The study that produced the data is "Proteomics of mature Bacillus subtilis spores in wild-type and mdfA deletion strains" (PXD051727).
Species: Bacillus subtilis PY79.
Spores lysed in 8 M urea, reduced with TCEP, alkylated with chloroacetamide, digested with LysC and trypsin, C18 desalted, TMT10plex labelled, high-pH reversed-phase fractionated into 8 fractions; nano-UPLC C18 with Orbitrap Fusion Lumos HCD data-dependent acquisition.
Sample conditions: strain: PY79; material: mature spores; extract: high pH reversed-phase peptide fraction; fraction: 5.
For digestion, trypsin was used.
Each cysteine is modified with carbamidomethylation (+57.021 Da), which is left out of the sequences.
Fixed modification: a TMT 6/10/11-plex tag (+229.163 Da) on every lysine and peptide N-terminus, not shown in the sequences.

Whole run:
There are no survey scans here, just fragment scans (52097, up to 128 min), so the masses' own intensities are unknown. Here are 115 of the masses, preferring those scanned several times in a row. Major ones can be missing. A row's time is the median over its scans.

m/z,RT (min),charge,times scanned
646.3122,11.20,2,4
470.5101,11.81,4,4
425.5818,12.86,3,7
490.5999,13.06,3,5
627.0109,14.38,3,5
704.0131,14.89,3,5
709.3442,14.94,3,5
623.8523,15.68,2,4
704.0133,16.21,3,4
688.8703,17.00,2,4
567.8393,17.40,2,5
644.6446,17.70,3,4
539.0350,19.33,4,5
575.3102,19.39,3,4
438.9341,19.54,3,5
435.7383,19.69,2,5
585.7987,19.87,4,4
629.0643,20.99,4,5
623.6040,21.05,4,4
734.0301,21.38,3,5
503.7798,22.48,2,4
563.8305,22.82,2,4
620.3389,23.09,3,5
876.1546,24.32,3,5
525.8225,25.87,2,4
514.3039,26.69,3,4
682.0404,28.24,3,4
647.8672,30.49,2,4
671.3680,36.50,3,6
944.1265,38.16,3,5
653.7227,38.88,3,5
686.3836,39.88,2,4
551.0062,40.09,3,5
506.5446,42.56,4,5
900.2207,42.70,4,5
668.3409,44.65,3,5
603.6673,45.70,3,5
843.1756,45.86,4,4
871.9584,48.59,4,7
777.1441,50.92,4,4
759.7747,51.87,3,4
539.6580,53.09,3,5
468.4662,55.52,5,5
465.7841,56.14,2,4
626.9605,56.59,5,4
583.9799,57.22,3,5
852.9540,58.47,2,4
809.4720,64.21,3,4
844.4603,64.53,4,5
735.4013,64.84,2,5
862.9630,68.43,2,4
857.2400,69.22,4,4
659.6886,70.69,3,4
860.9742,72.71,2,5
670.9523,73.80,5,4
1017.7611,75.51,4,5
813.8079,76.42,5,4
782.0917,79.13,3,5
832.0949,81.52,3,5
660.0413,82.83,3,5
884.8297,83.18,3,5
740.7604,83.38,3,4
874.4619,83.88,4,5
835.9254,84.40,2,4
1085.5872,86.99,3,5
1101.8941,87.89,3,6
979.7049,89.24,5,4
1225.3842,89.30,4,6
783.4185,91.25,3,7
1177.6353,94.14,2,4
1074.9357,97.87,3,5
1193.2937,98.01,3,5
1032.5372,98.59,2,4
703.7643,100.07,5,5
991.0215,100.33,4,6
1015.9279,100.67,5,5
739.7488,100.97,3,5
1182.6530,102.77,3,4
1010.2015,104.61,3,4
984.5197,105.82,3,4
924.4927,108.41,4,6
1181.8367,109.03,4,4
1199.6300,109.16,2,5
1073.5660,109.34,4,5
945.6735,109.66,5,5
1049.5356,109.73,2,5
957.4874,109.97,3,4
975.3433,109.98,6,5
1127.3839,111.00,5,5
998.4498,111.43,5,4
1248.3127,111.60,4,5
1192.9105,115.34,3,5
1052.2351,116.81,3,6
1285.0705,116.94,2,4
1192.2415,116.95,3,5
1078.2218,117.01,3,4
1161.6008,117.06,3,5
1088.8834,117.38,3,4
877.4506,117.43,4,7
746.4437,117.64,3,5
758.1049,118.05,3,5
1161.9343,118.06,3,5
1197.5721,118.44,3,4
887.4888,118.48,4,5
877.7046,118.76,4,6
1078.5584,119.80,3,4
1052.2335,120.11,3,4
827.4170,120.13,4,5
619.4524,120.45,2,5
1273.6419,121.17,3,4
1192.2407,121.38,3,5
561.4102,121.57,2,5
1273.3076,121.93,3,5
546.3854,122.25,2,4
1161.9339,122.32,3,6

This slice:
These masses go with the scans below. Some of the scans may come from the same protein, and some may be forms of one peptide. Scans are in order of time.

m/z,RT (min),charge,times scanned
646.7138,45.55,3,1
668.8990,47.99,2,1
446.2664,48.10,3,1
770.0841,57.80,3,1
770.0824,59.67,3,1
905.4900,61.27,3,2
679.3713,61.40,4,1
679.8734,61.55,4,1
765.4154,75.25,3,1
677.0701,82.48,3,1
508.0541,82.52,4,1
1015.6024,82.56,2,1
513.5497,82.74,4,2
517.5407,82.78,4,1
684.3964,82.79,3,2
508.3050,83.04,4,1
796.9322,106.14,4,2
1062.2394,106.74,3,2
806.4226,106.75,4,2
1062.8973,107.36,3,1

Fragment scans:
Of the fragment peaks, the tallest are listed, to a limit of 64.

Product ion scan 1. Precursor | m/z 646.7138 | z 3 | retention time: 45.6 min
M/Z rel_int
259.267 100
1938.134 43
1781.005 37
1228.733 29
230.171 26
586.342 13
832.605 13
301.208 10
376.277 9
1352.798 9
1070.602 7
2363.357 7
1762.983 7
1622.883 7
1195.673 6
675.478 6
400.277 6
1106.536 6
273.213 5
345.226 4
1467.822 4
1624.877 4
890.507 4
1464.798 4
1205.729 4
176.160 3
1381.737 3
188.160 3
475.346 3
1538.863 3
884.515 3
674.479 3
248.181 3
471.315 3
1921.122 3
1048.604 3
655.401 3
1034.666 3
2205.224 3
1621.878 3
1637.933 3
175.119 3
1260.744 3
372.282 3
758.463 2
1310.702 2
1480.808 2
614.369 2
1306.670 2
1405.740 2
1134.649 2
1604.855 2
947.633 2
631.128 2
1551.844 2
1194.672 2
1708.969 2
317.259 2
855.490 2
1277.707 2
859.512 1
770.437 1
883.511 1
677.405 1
Ion assignments: parent (1938.134), cleaved tag (230.171), b4 (586.342), y3 (832.605), b1 (301.208), y1 (376.277), y8 (1352.798), b2 (400.277), b9 (1106.536), a1 (273.213), y9 (1467.822), y7 (1205.729), y2 (475.346), y10 (1538.863), b3 (471.315), y5 (1034.666), y11 (1637.933), a2 (372.282), y4 (947.633)
Shortlist:
* AVADFGNSDKVK (confidence 99%)
Protein: Uncharacterized serine protease YyxA (yyxA, P39668)

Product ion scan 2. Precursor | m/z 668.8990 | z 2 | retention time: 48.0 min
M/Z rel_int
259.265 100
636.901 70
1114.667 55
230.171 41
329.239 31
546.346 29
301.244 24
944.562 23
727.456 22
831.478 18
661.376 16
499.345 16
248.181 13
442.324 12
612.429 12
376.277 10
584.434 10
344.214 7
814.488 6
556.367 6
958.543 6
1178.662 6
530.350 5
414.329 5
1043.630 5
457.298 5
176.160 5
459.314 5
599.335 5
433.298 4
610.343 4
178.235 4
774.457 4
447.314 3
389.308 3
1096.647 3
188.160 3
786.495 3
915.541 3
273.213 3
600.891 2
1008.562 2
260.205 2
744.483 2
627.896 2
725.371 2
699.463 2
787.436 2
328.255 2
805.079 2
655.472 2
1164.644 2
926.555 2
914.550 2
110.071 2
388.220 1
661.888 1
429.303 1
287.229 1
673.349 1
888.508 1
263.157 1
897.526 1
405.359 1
Ion assignments: parent-CH4SO²⁺ (636.901), cleaved tag (230.171), b1 (329.239), y3-CH4SO (546.346), a1 (301.244), y7-CH4SO (944.562), b5 (727.456), y6-CH4SO (831.478), y4-CH4SO (661.376), b3 (499.345), b2 (442.324), b4 (612.429), y1 (376.277), a4 (584.434), b6 (814.488), a2 (414.329), y2-CH4SO (459.314), y3 (610.343), y5-CH4SO (774.457), a6 (786.495), y7 (1008.562), y4 (725.371), a5 (699.463), b7-CH4SO (897.526)
Shortlist:
* VIGIN[+0.9840]SM[+15.9949]K (confidence 99%)
Protein: Uncharacterized serine protease YyxA (yyxA, P39668)

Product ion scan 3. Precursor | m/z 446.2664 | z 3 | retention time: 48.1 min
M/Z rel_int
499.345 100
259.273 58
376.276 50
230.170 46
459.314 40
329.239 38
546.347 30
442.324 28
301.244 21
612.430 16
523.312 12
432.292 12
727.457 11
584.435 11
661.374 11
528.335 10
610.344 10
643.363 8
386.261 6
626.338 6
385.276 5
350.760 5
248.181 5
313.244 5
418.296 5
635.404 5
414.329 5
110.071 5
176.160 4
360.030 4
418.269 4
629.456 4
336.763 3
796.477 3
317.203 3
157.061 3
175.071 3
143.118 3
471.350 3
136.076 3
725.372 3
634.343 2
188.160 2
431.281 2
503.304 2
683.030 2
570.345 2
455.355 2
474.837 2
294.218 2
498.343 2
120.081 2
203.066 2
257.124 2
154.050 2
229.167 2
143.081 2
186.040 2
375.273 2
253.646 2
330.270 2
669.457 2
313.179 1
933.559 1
Same neutral mass as scan 2, at another charge and at about the same time. Shared peaks include scan 2's b1, b2, b3, b4, b5, y1, y3 and y4.
Ion assignments: b3 (499.345), y1 (376.276), cleaved tag (230.170), y2-CH4SO (459.314), b1 (329.239), y3-CH4SO (546.347), b2 (442.324), a1 (301.244), b4 (612.430), y2 (523.312), b5 (727.457), a4 (584.435), y4-CH4SO (661.374), y3 (610.344), a2 (414.329), b6-H2O (796.477), N[+0.9840]S-CO internal (175.071), a3 (471.350), y4 (725.372), N[+0.9840]S internal (203.066), y2-NH3²⁺ (253.646)
Shortlist:
* VIGIN[+0.9840]SM[+15.9949]K (confidence 99%)
Protein: Uncharacterized serine protease YyxA (yyxA, P39668)

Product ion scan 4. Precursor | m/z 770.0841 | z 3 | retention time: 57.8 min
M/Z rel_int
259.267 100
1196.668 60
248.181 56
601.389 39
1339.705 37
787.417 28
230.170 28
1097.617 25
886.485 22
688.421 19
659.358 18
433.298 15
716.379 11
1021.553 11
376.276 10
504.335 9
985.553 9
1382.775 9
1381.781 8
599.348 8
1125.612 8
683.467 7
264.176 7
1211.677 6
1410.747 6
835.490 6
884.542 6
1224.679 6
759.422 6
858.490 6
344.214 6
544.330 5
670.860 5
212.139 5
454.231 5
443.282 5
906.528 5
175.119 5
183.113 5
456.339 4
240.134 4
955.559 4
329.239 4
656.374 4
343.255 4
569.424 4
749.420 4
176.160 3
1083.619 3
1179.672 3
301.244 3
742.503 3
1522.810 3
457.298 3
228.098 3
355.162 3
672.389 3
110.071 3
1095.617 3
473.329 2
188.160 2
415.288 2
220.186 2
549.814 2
Ion assignments: y4 (601.389), cleaved tag (230.170), y5 (688.421), y2 (433.298), y8 (1021.553), y1 (376.276), y3 (504.335), y6 (835.490), b1 (344.214), b3 (544.330), b2 (443.282), y7 (906.528), y13 (1522.810), a2 (415.288)
Shortlist:
* NVTNGAVVM[+15.9949]GVDAFSPAGK (confidence 99%)
Protein: Uncharacterized serine protease YyxA (yyxA, P39668)

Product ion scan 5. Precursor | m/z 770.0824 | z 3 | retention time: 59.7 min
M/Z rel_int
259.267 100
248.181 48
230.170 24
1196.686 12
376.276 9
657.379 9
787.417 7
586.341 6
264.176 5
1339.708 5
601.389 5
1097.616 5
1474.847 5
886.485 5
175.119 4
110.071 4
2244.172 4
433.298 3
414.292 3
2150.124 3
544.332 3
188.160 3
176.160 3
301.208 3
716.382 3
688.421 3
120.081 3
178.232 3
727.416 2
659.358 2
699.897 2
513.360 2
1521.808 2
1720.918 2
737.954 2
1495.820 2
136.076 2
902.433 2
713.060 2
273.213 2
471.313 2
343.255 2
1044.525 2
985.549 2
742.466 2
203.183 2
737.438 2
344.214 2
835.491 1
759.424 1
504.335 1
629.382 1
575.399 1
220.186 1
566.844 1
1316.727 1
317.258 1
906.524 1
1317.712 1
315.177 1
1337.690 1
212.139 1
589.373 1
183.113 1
Same precursor as scan 4, but 2 min later. The peaks in common include that scan's b3, y1, y2, y3, y4, y5, y6 and y7.
Ion assignments: cleaved tag (230.170), y1 (376.276), y4 (601.389), y2 (433.298), b3 (544.332), y5 (688.421), immonium F (120.081), b1 (344.214), y6 (835.491), y3 (504.335), y7 (906.524)
Shortlist:
* NVTNGAVVM[+15.9949]GVDAFSPAGK (confidence 90%)
Protein: Uncharacterized serine protease YyxA (yyxA, P39668)

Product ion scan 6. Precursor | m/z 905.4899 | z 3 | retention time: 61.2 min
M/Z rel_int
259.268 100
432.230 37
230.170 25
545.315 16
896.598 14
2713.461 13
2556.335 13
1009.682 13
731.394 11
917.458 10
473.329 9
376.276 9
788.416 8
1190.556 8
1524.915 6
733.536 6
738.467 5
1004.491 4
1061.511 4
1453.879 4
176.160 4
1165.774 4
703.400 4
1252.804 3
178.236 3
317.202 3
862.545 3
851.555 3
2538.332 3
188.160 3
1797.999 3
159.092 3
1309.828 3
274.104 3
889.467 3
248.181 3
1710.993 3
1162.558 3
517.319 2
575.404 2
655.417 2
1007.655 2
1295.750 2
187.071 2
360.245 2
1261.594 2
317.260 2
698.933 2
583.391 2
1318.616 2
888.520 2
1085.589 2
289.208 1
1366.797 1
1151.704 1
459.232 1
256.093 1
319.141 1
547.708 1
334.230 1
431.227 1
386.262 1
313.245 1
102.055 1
Ion assignments: b2 (432.230), cleaved tag (230.170), b3 (545.315), y3 (896.598), y4 (1009.682), b4 (731.394), b6 (917.458), y1 (376.276), b5 (788.416), b9 (1190.556), y11 (1524.915), y2 (733.536), b7 (1004.491), b8 (1061.511), y10 (1453.879), y6 (1165.774), a4 (703.400), y7 (1252.804), b1 (317.202), immonium W (159.092), y8 (1309.828), GES internal (274.104), a6 (889.467), y13 (1710.993), a9 (1162.558), a3 (517.319), y8²⁺ (655.417), GE internal (187.071), b10 (1261.594), y9²⁺ (698.933), y6²⁺ (583.391), b11 (1318.616), y17²⁺ (1085.589), a1 (289.208), GES-H2O internal (256.093), immonium E (102.055)
Shortlist:
* SDIWGESGEAGSGSGVIYKK (confidence 99%)
Protein: Uncharacterized serine protease YyxA (yyxA, P39668)

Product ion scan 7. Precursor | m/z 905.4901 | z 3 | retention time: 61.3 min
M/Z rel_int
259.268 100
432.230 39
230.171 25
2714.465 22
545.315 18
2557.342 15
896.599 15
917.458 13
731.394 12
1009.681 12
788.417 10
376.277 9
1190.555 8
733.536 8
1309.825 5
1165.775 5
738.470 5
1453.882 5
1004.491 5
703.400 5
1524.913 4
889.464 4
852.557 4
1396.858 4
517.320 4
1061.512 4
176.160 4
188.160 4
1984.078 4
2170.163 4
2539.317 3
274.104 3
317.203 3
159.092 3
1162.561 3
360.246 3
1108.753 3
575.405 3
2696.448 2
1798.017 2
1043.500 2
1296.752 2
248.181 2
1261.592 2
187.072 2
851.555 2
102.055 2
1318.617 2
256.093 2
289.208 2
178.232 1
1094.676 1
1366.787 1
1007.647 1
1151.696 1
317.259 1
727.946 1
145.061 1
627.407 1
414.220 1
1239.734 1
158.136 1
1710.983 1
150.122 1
The same precursor as scan 6 and at about the same time. The peaks in common include that scan's y2, y3, y4, y6, y8, y10, y11 and y13.
Ion assignments: b2 (432.230), cleaved tag (230.171), parent (2714.465), b3 (545.315), y3 (896.599), b6 (917.458), b4 (731.394), y4 (1009.681), b5 (788.417), y1 (376.277), b9 (1190.555), y2 (733.536), y8 (1309.825), y6 (1165.775), y10 (1453.882), b7 (1004.491), a4 (703.400), y11 (1524.913), a6 (889.464), y9 (1396.858), a3 (517.320), b8 (1061.512), y16 (1984.078), y17 (2170.163), GES internal (274.104), b1 (317.203), immonium W (159.092), a9 (1162.561), y5 (1108.753), y14 (1798.017), b8-H2O (1043.500), b10 (1261.592), GE internal (187.072), immonium E (102.055), b11 (1318.617), GES-H2O internal (256.093), a1 (289.208), SG internal (145.061), b2-H2O (414.220), y13 (1710.983)
Shortlist:
* SDIWGESGEAGSGSGVIYKK (confidence 99%)
Protein: Uncharacterized serine protease YyxA (yyxA, P39668)

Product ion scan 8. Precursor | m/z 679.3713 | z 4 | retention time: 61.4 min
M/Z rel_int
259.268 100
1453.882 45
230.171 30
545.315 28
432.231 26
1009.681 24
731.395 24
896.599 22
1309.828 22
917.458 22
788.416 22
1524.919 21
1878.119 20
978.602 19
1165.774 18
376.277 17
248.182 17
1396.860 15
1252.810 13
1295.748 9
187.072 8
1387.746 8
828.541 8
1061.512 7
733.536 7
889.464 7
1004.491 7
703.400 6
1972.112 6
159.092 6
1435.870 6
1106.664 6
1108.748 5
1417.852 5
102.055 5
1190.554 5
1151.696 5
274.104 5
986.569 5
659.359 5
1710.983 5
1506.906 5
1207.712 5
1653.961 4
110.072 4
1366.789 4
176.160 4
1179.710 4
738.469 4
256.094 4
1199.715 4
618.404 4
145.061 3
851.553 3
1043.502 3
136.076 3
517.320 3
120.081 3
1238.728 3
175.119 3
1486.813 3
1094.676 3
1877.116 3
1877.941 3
The same neutral mass as scan 7, in a different charge state and at about the same time. The peaks in common include scan 7's y4, y5, y6, y8, y9, y10, y11 and y13.
Ion assignments: y10 (1453.882), cleaved tag (230.171), b3 (545.315), b2 (432.231), y4 (1009.681), b4 (731.395), y3 (896.599), y8 (1309.828), b6 (917.458), b5 (788.416), y11 (1524.919), y6 (1165.774), y1 (376.277), y9 (1396.860), y7 (1252.810), GE internal (187.072), b8 (1061.512), y2 (733.536), a6 (889.464), b7 (1004.491), a4 (703.400), immonium W (159.092), y10-H2O (1435.870), y5 (1108.748), immonium E (102.055), b9 (1190.554), GES internal (274.104), y13 (1710.983), y11-H2O (1506.906), y12 (1653.961), GES-H2O internal (256.094), SG internal (145.061), b8-H2O (1043.502), immonium Y (136.076), a3 (517.320)
Shortlist:
* SDIWGESGEAGSGSGVIYKK (confidence 99%)
Protein: Uncharacterized serine protease YyxA (yyxA, P39668)
Another precursor seems to contribute: YLKDQTPLLEK/3 at m/z 679.08, with y3 (618.404), y5 (828.541), b4 (978.602), b5 (1106.664), b6 (1207.712), b8 (1417.852)

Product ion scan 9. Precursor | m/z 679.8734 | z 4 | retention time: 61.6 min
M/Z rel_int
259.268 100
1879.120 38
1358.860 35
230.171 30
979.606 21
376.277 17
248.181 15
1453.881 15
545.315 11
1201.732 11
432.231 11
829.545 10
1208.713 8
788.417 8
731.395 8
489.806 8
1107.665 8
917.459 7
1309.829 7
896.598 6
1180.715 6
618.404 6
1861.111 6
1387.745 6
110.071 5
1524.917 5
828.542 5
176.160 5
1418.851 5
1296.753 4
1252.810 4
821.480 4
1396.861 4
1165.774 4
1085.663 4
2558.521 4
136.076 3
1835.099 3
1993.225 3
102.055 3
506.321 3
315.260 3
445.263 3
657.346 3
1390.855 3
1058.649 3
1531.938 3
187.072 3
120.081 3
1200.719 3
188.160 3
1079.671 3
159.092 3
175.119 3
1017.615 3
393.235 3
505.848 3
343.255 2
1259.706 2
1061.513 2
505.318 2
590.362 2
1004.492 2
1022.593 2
Ion assignments: cleaved tag (230.171), y1 (376.277), y10 (1453.881), b3 (545.315), b2 (432.231), b5 (788.417), b4 (731.395), b6 (917.459), y8 (1309.829), y3 (896.598), y11 (1524.917), y7 (1252.810), y9 (1396.861), y6 (1165.774), immonium Y (136.076), immonium E (102.055), immonium W (159.092), b8 (1061.513), b7 (1004.492)
Shortlist:
* SDIWGESGEAGSGSGVIYKK with an M+2 precursor (confidence 99%)
Protein: Uncharacterized serine protease YyxA (yyxA, P39668)

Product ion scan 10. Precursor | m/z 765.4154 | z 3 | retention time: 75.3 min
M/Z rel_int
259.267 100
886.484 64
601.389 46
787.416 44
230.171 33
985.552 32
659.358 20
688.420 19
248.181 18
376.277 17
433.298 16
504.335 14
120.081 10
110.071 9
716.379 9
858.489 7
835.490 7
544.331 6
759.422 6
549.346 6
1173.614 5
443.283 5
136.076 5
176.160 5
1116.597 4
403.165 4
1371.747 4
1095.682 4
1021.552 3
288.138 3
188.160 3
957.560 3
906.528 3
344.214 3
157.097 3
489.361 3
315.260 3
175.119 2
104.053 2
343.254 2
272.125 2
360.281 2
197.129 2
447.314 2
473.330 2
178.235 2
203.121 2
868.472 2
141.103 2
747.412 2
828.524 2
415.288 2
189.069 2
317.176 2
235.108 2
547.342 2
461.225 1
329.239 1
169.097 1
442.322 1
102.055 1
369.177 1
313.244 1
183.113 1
Ion assignments: b7 (886.484), y4 (601.389), b6 (787.416), cleaved tag (230.171), b8 (985.552), b4 (659.358), y5 (688.420), y1 (376.277), y2 (433.298), y3 (504.335), immonium F (120.081), b5 (716.379), a7 (858.489), y6 (835.490), b3 (544.331), a6 (759.422), b10 (1173.614), b2 (443.283), b9 (1116.597), MGVD internal (403.165), y8 (1021.552), VMG internal (288.138), a8 (957.560), y7 (906.528), b1 (344.214), GV internal (157.097), immonium M (104.053), GVD internal (272.125), b7-H2O (868.472), PA-CO internal (141.103), a2 (415.288), MG internal (189.069), FS internal (235.108), PA internal (169.097)
Shortlist:
* NVTN[+0.9840]GAVVMGVDAFSPAGK with an M+1 precursor (confidence 90%)
Protein: Uncharacterized serine protease YyxA (yyxA, P39668)

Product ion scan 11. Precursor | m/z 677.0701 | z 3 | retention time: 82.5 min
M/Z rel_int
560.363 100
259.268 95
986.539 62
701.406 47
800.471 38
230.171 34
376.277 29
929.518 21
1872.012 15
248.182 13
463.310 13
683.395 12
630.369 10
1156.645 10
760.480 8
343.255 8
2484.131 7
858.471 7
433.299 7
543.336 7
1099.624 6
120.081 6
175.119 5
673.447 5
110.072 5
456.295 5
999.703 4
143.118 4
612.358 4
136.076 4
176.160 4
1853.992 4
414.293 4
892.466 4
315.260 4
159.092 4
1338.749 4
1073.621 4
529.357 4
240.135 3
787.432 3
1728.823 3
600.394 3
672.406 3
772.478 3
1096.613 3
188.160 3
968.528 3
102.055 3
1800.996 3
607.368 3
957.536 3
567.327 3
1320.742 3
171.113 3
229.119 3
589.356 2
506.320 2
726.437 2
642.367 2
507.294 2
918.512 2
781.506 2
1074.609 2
Ion assignments: y3 (560.363), b8 (986.539), b5 (701.406), b6 (800.471), cleaved tag (230.171), y1 (376.277), b7 (929.518), y2 (463.310), b5-H2O (683.395), b4 (630.369), b10 (1156.645), y5 (760.480), b1 (343.255), b3 (543.336), b9 (1099.624), y4 (673.447), AV-CO internal (143.118), b4-H2O (612.358), b2 (414.293), a1 (315.260), b12-H2O (1338.749), a6 (772.478), b8-H2O (968.528), immonium E (102.055), AV internal (171.113), VE internal (229.119)
Shortlist:
* IAESAVEGIGLSIPSK (confidence 99%)
Protein: Uncharacterized serine protease YyxA (yyxA, P39668)

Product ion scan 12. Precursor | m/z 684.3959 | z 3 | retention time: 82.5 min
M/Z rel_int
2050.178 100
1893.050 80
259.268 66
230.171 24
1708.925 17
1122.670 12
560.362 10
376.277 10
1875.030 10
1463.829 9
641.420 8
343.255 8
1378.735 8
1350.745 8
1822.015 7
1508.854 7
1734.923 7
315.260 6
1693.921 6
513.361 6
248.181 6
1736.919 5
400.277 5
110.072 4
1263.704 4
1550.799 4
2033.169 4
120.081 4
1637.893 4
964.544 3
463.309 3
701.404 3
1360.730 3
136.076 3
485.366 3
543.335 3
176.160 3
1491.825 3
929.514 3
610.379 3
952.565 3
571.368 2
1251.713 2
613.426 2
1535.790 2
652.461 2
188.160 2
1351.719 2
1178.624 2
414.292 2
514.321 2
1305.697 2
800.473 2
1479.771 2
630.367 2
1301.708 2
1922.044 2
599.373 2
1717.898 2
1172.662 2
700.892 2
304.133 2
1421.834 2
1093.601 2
Ion assignments: no assignments
Shortlist: no confident match

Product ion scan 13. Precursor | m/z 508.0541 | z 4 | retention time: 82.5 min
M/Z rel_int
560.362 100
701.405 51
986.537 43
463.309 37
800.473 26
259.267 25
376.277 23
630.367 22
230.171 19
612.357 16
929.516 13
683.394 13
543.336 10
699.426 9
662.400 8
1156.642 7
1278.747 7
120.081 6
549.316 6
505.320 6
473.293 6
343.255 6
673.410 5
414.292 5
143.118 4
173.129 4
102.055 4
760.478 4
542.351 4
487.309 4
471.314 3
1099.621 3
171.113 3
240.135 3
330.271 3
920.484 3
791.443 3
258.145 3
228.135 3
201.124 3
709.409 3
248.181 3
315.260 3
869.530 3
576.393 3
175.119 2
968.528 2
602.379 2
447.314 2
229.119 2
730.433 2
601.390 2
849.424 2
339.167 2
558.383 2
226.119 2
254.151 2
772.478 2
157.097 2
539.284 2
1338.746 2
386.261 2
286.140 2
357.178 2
Same neutral mass as scan 11, at another charge and at about the same time. Recurring here: that scan's b7, b8, b9, b10, y1, y2, y3 and y5.
Ion assignments: y3 (560.362), b5 (701.405), b8 (986.537), y2 (463.309), b6 (800.473), y1 (376.277), b4 (630.367), cleaved tag (230.171), b4-H2O (612.357), b7 (929.516), b5-H2O (683.394), b3 (543.336), b10 (1156.642), b1 (343.255), a5 (673.410), b2 (414.292), AV-CO internal (143.118), LS-CO internal (173.129), immonium E (102.055), y5 (760.478), y3-H2O (542.351), b9 (1099.621), AV internal (171.113), SAV-H2O internal (240.135), SAV internal (258.145), GIG internal (228.135), LS internal (201.124), a1 (315.260), b8-H2O (968.528), VE internal (229.119), a6 (772.478), b12-H2O (1338.746), VEG internal (286.140), AVEG internal (357.178)
Shortlist:
* IAESAVEGIGLSIPSK (confidence 99%)
Protein: Uncharacterized serine protease YyxA (yyxA, P39668)

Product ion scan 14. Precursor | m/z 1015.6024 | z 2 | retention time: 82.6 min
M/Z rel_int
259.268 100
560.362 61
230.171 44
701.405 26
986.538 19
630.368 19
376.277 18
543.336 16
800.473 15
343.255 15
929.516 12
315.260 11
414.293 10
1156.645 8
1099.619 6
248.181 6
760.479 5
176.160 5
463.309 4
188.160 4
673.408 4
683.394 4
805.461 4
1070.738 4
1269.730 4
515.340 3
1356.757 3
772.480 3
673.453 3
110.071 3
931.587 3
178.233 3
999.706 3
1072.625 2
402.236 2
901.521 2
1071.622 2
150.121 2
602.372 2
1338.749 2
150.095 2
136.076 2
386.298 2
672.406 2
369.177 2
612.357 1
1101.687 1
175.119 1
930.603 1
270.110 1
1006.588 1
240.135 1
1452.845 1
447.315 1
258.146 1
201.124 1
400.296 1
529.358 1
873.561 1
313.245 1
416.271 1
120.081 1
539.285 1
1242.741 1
Ion assignments: y3 (560.362), cleaved tag (230.171), b5 (701.405), b8 (986.538), b4 (630.368), y1 (376.277), b3 (543.336), b6 (800.473), b1 (343.255), b7 (929.516), a1 (315.260), b2 (414.293), b10 (1156.645), b9 (1099.619), y5 (760.479), y2 (463.309), a5 (673.408), b5-H2O (683.394), b11 (1269.730), a3 (515.340), b12 (1356.757), a6 (772.480), y4 (673.453), a9+i (1072.625), a7 (901.521), a9 (1071.622), a4 (602.372), b12-H2O (1338.749), a2 (386.298), b4-H2O (612.357), parent-NH3²⁺ (1006.588), SAV-H2O internal (240.135), SAV internal (258.146), LS internal (201.124), y6 (873.561)
Shortlist:
* IAESAVEGIGLSIPSK with an M+1 precursor (confidence 99%)
Protein: Uncharacterized serine protease YyxA (yyxA, P39668)

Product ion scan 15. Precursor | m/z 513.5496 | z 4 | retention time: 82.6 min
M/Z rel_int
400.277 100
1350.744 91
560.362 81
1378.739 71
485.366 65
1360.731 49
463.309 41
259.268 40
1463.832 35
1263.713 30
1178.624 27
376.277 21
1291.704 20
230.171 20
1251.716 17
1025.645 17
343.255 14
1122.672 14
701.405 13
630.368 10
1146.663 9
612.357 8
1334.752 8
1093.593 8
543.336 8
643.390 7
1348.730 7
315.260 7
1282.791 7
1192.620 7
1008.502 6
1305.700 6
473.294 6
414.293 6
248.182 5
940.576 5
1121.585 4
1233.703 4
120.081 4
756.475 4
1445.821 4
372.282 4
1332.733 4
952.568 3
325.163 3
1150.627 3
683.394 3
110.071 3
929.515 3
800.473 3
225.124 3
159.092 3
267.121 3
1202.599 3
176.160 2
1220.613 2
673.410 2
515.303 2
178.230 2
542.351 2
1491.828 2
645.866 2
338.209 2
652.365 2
Ion assignments: no assignments
Shortlist: no confident match

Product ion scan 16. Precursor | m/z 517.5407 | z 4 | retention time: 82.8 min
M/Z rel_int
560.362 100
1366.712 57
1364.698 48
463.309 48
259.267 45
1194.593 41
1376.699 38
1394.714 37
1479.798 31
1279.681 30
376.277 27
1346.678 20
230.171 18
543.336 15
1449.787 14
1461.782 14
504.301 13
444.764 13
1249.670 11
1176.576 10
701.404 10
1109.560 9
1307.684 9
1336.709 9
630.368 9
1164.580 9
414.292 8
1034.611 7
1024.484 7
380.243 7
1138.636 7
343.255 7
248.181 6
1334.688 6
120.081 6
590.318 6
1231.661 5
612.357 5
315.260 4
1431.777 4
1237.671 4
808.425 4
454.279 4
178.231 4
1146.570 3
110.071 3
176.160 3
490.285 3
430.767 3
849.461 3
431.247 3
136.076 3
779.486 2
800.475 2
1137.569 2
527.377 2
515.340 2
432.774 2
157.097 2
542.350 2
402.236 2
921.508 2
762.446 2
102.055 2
Against scan 11, this peptide measures about 37.95 Da heavier. The peaks in common include scan 11's b2, b3, b4, b5, b6, y1, y2 and y3. Shifted by that mass: scan 11's b8 to 1024.484, b9 to 1137.569, b10 to 1194.593.
Ion assignments: y3 (560.362), a12 (1366.712), y2 (463.309), b10 (1194.593), b12-H2O (1376.699), b12 (1394.714), a11 (1279.681), y1 (376.277), cleaved tag (230.171), b3 (543.336), y10-H2O (1249.670), b10-H2O (1176.576), b5 (701.404), b11 (1307.684), b4 (630.368), b2 (414.292), b8 (1024.484), b1 (343.255), b4-H2O (612.357), a1 (315.260), b6 (800.475), b9 (1137.569), a3 (515.340), y3-H2O (542.350), immonium E (102.055)
Shortlist:
* IAESAVEGIGLSIPSK with a calcium ion in place of two protons (+37.947 Da); the site is not settled (confidence 90%)
Protein: Uncharacterized serine protease YyxA (yyxA, P39668)

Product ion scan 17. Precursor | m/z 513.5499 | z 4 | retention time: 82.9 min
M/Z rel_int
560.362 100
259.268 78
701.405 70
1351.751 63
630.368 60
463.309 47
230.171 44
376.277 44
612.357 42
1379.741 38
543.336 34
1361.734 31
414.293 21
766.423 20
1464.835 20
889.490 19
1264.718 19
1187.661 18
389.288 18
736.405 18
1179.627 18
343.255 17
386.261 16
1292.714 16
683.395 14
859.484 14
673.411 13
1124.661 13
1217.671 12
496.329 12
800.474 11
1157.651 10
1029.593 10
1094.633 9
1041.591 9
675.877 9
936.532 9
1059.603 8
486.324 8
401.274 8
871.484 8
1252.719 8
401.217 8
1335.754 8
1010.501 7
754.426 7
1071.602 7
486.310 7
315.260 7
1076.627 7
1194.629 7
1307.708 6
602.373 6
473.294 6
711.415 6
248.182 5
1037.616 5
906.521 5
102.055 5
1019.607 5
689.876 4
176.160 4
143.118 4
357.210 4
Compared with scan 11, this peptide measures about 21.98 Da heavier. The peaks in common include scan 11's b2, b3, b4, b5, b6, y1, y2 and y3.
Ion assignments: y3 (560.362), b5 (701.405), b4 (630.368), y2 (463.309), cleaved tag (230.171), y1 (376.277), b4-H2O (612.357), b3 (543.336), b2 (414.293), b1 (343.255), b5-H2O (683.395), a5 (673.411), b6 (800.474), a1 (315.260), a4 (602.373), y12²⁺ (711.415), immonium E (102.055)
Shortlist:
* IAESAVEGIGLSIPSK, carrying a sodium ion in place of a proton (+21.982 Da) at an undetermined site (confidence 90%)
Protein: Uncharacterized serine protease YyxA (yyxA, P39668)

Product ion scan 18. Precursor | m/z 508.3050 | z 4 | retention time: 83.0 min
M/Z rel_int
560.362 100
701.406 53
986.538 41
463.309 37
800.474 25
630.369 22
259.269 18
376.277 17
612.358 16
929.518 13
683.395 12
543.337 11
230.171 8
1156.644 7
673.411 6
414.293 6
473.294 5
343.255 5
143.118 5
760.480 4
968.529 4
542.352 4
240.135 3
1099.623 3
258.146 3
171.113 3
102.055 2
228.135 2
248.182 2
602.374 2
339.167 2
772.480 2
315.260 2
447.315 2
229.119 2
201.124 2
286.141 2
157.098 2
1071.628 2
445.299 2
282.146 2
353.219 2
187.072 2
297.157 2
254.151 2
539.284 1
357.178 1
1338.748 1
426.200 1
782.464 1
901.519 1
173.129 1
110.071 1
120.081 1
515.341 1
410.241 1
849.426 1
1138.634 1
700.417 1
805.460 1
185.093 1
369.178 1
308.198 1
Ion assignments: y3 (560.362), b5 (701.406), b8 (986.538), y2 (463.309), b6 (800.474), b4 (630.369), y1 (376.277), b4-H2O (612.358), b7 (929.518), b5-H2O (683.395), b3 (543.337), cleaved tag (230.171), b10 (1156.644), a5 (673.411), b2 (414.293), b1 (343.255), AV-CO internal (143.118), y5 (760.480), b8-H2O (968.529), y3-H2O (542.352), SAV-H2O internal (240.135), b9 (1099.623), SAV internal (258.146), AV internal (171.113), immonium E (102.055), GIG internal (228.135), a4 (602.374), a6 (772.480), a1 (315.260), VE internal (229.119), LS internal (201.124), VEG internal (286.141), PS-CO internal (157.098), a9 (1071.628), y2-H2O (445.299), EG internal (187.072), AVEG internal (357.178), b12-H2O (1338.748), b6-H2O (782.464), a7 (901.519), LS-CO internal (173.129), a3 (515.341), b10-H2O (1138.634), y12²⁺ (700.417), PS internal (185.093)
Shortlist:
* IAESAVEGIGLSIPSK with an M+1 precursor (confidence 99%)
Protein: Uncharacterized serine protease YyxA (yyxA, P39668)

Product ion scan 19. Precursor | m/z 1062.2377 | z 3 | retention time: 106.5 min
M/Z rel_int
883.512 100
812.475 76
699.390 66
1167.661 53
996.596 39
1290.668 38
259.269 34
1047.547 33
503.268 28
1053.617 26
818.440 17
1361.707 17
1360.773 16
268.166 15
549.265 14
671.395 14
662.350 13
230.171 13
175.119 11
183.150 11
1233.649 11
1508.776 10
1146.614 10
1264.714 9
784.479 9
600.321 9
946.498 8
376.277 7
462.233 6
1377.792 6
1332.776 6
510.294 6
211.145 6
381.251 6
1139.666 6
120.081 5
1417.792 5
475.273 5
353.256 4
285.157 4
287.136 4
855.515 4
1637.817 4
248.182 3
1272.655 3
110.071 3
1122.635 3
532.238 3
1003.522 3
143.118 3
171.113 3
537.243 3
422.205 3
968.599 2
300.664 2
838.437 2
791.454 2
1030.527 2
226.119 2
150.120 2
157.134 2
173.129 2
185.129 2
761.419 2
Ion assignments: b7 (883.512), b6 (812.475), b5 (699.390), b10 (1167.661), b8 (996.596), y13 (1290.668), y10 (1047.547), b3 (503.268), b9 (1053.617), y8 (818.440), y14 (1361.707), b12-NH3 (1360.773), PLG internal (268.166), y5 (549.265), a5 (671.395), y6 (662.350), cleaved tag (230.171), y1 (175.119), PL-CO internal (183.150), y12 (1233.649), y15 (1508.776), y11 (1146.614), b11 (1264.714), a6 (784.479), b4 (600.321), y9 (946.498), y4 (462.233), b12 (1377.792), PLGLE internal (510.294), PL internal (211.145), PVIA internal (381.251), a10 (1139.666), immonium F (120.081), b13-NH3 (1417.792), a3 (475.273), IGN internal (285.157), y2-NH3 (287.136), a7 (855.515), y16 (1637.817), y13-H2O (1272.655), y5-NH3 (532.238), IG-CO internal (143.118), IG internal (171.113), a8 (968.599), y10-NH3 (1030.527), IA-CO internal (157.134), IA internal (185.129), y7 (761.419)
Shortlist:
* SGEPVIAIGNPLGLEFAGSVTQGVISGTER (confidence 99%)
Protein: Uncharacterized serine protease YyxA (yyxA, P39668)

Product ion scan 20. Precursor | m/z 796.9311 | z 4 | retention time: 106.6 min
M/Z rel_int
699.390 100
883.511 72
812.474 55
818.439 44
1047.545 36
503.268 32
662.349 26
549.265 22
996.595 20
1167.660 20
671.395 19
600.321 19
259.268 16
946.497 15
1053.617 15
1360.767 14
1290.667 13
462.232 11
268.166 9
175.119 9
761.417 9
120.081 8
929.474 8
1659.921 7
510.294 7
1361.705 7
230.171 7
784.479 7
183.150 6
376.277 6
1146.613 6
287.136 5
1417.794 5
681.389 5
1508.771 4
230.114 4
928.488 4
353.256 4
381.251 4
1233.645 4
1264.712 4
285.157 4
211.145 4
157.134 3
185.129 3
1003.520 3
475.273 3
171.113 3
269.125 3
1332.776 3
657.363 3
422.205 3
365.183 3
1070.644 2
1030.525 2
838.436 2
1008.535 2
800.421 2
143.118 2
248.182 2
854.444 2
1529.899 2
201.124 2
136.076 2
Same neutral mass as scan 19, at another charge and at about the same time. Recurring here: that scan's y8, y9, y10, y11, y12, y13, y14 and y15.
Ion assignments: b5 (699.390), b7 (883.511), b6 (812.474), y8 (818.439), y10 (1047.545), b3 (503.268), y6 (662.349), y5 (549.265), b8 (996.595), b10 (1167.660), a5 (671.395), b4 (600.321), y9 (946.497), b9 (1053.617), b12-NH3 (1360.767), y13 (1290.667), y4 (462.232), PLG internal (268.166), y1 (175.119), y7 (761.417), immonium F (120.081), y9-NH3 (929.474), b15-NH3 (1659.921), PLGLE internal (510.294), y14 (1361.705), cleaved tag (230.171), a6 (784.479), PL-CO internal (183.150), y11 (1146.613), y2-NH3 (287.136), b13-NH3 (1417.794), y15 (1508.771), TQ internal (230.114), y9-H2O (928.488), PVIA internal (381.251), y12 (1233.645), b11 (1264.712), IGN internal (285.157), PL internal (211.145), IA-CO internal (157.134), IA internal (185.129), a3 (475.273), IG internal (171.113), GNP internal (269.125), PLGLEF internal (657.363), y10-NH3 (1030.525), y8-H2O (800.421), IG-CO internal (143.118), b14-H2O (1529.899), VT internal (201.124)
Shortlist:
* SGEPVIAIGNPLGLEFAGSVTQGVISGTER (confidence 99%)
Protein: Uncharacterized serine protease YyxA (yyxA, P39668)

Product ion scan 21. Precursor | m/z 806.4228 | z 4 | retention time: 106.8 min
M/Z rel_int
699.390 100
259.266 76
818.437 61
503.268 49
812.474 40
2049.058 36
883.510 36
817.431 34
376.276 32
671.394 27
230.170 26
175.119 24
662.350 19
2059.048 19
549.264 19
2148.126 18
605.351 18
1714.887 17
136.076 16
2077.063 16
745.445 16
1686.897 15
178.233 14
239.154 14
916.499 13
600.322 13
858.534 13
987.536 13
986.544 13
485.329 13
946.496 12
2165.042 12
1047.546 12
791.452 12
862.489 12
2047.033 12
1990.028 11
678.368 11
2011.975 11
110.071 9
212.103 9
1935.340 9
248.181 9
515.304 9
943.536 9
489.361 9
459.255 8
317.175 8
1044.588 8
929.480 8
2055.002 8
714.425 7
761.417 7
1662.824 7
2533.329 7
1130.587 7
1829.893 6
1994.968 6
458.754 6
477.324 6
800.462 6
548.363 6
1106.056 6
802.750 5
Compared with scan 20, this peptide measures about 37.97 Da heavier. The peaks in common include that scan's b7, y1, y5, y6, y7, y8, y9 and y10.
Ion assignments: b5 (699.390), y8 (818.437), b3 (503.268), b6 (812.474), a19 (2049.058), b7 (883.510), a5 (671.394), cleaved tag (230.170), y1 (175.119), y6 (662.350), b19-H2O (2059.048), y5 (549.264), b19 (2077.063), b4 (600.322), y9 (946.496), y10 (1047.546), b18 (1990.028), NP internal (212.103), y9-NH3 (929.480), y7 (761.417)
Shortlist:
* SGEPVIAIGNPLGLEFAGSVTQGVISGTER and a potassium ion in place of a proton (+37.956 Da), position not fixed by the fragments (confidence 90%)
Protein: Uncharacterized serine protease YyxA (yyxA, P39668)

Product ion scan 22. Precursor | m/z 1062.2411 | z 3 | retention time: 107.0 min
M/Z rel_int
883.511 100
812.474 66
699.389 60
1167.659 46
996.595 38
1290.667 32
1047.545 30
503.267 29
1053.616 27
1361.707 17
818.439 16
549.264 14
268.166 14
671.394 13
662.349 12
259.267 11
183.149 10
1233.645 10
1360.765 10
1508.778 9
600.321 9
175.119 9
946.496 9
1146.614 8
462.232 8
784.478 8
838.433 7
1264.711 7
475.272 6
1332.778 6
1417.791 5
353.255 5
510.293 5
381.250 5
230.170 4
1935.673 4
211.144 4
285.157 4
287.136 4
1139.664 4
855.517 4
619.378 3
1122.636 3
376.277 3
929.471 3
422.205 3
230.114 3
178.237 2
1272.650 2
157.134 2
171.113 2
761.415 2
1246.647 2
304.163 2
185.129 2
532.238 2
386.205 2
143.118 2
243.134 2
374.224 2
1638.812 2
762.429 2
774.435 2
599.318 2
Same neutral mass as scan 20, at another charge and at about the same time. Recurring here: scan 20's y8, y9, y10, y11, y12, y13, y14 and y15.
Ion assignments: b7 (883.511), b6 (812.474), b5 (699.389), b10 (1167.659), b8 (996.595), y13 (1290.667), y10 (1047.545), b3 (503.267), b9 (1053.616), y14 (1361.707), y8 (818.439), y5 (549.264), PLG internal (268.166), a5 (671.394), y6 (662.349), PL-CO internal (183.149), y12 (1233.645), b12-NH3 (1360.765), y15 (1508.778), b4 (600.321), y1 (175.119), y9 (946.496), y11 (1146.614), y4 (462.232), a6 (784.478), b11 (1264.711), a3 (475.272), b13-NH3 (1417.791), PLGLE internal (510.293), PVIA internal (381.250), cleaved tag (230.170), PL internal (211.144), IGN internal (285.157), y2-NH3 (287.136), a10 (1139.664), a7 (855.517), y9-NH3 (929.471), TQ internal (230.114), y13-H2O (1272.650), IA-CO internal (157.134), IG internal (171.113), y7 (761.415), y2 (304.163), IA internal (185.129), y5-NH3 (532.238), VTQG internal (386.205), IG-CO internal (143.118), LE internal (243.134), b2 (374.224)
Shortlist:
* SGEPVIAIGNPLGLEFAGSVTQGVISGTER (confidence 99%)
Protein: Uncharacterized serine protease YyxA (yyxA, P39668)

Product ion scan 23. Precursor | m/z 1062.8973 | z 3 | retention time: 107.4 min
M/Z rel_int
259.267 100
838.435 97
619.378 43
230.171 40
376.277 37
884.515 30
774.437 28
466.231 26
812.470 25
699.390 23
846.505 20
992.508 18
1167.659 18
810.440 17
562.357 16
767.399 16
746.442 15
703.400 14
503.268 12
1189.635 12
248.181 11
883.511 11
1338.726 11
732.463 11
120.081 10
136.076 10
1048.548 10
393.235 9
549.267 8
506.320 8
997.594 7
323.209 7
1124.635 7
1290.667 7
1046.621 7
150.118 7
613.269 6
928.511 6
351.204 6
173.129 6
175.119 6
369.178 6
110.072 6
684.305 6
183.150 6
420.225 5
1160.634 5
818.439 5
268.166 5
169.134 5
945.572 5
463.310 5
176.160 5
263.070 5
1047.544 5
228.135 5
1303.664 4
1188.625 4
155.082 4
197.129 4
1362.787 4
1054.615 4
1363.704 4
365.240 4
Ion assignments: cleaved tag (230.171), b7+i (884.515), b6 (812.470), b5 (699.390), b3 (503.268), b7 (883.511), immonium F (120.081), y10+i (1048.548), y5 (549.267), y13 (1290.667), y1 (175.119), y8 (818.439), y10 (1047.544)
Shortlist:
* SGEPVIAIGN[+0.9840]PLGLEFAGSVTQGVISGTER with an M+1 precursor (confidence 65%)
* SGEPVIAIGNPLGLEFAGSVTQ[+0.9840]GVISGTER with an M+1 precursor (confidence 15%)
Protein: Uncharacterized serine protease YyxA (yyxA, P39668), if the peptide is right

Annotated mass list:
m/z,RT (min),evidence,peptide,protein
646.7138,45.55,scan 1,AVADFGNSDKVK,yyxA
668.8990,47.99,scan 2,VIGIN[+0.9840]SM[+15.9949]K,yyxA
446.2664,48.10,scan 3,VIGIN[+0.9840]SM[+15.9949]K,yyxA
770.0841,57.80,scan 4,NVTNGAVVM[+15.9949]GVDAFSPAGK,yyxA
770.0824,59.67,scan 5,NVTNGAVVM[+15.9949]GVDAFSPAGK,yyxA
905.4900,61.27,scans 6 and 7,SDIWGESGEAGSGSGVIYKK,yyxA
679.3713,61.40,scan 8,SDIWGESGEAGSGSGVIYKK,yyxA
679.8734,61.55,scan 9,SDIWGESGEAGSGSGVIYKK with an M+2 precursor,yyxA
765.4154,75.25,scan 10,NVTN[+0.9840]GAVVMGVDAFSPAGK with an M+1 precursor,yyxA
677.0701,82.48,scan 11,IAESAVEGIGLSIPSK,yyxA
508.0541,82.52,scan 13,IAESAVEGIGLSIPSK,yyxA
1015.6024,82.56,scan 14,IAESAVEGIGLSIPSK with an M+1 precursor,yyxA
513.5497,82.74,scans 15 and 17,"IAESAVEGIGLSIPSK plus a sodium ion in place of a proton (+21.982 Da), site not determined",yyxA
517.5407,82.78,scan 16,IAESAVEGIGLSIPSK + a calcium ion in place of two protons (+37.947 Da) (site open),yyxA
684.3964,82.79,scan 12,no label,-
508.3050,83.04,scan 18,IAESAVEGIGLSIPSK with an M+1 precursor,yyxA
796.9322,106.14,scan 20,SGEPVIAIGNPLGLEFAGSVTQGVISGTER,yyxA
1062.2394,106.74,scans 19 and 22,SGEPVIAIGNPLGLEFAGSVTQGVISGTER,yyxA
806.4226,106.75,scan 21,SGEPVIAIGNPLGLEFAGSVTQGVISGTER + a potassium ion in place of a proton (+37.956 Da) (site open),yyxA
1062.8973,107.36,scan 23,SGEPVIAIGN[+0.9840]PLGLEFAGSVTQGVISGTER with an M+1 precursor (uncertain),"yyxA, if the peptide is right"

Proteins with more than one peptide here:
- Scans 1, 2, 3, 4, 5, 6, 7, 8, 9, 10, 11, 13, 14, 16, 17, 18, 19, 20, 21 and 22: 6 peptides of Uncharacterized serine protease YyxA (yyxA, P39668). These scans cover residues 98-117, 172-213, 254-277 and 321-339 of its 400 residues. Scan 23 may belong here too.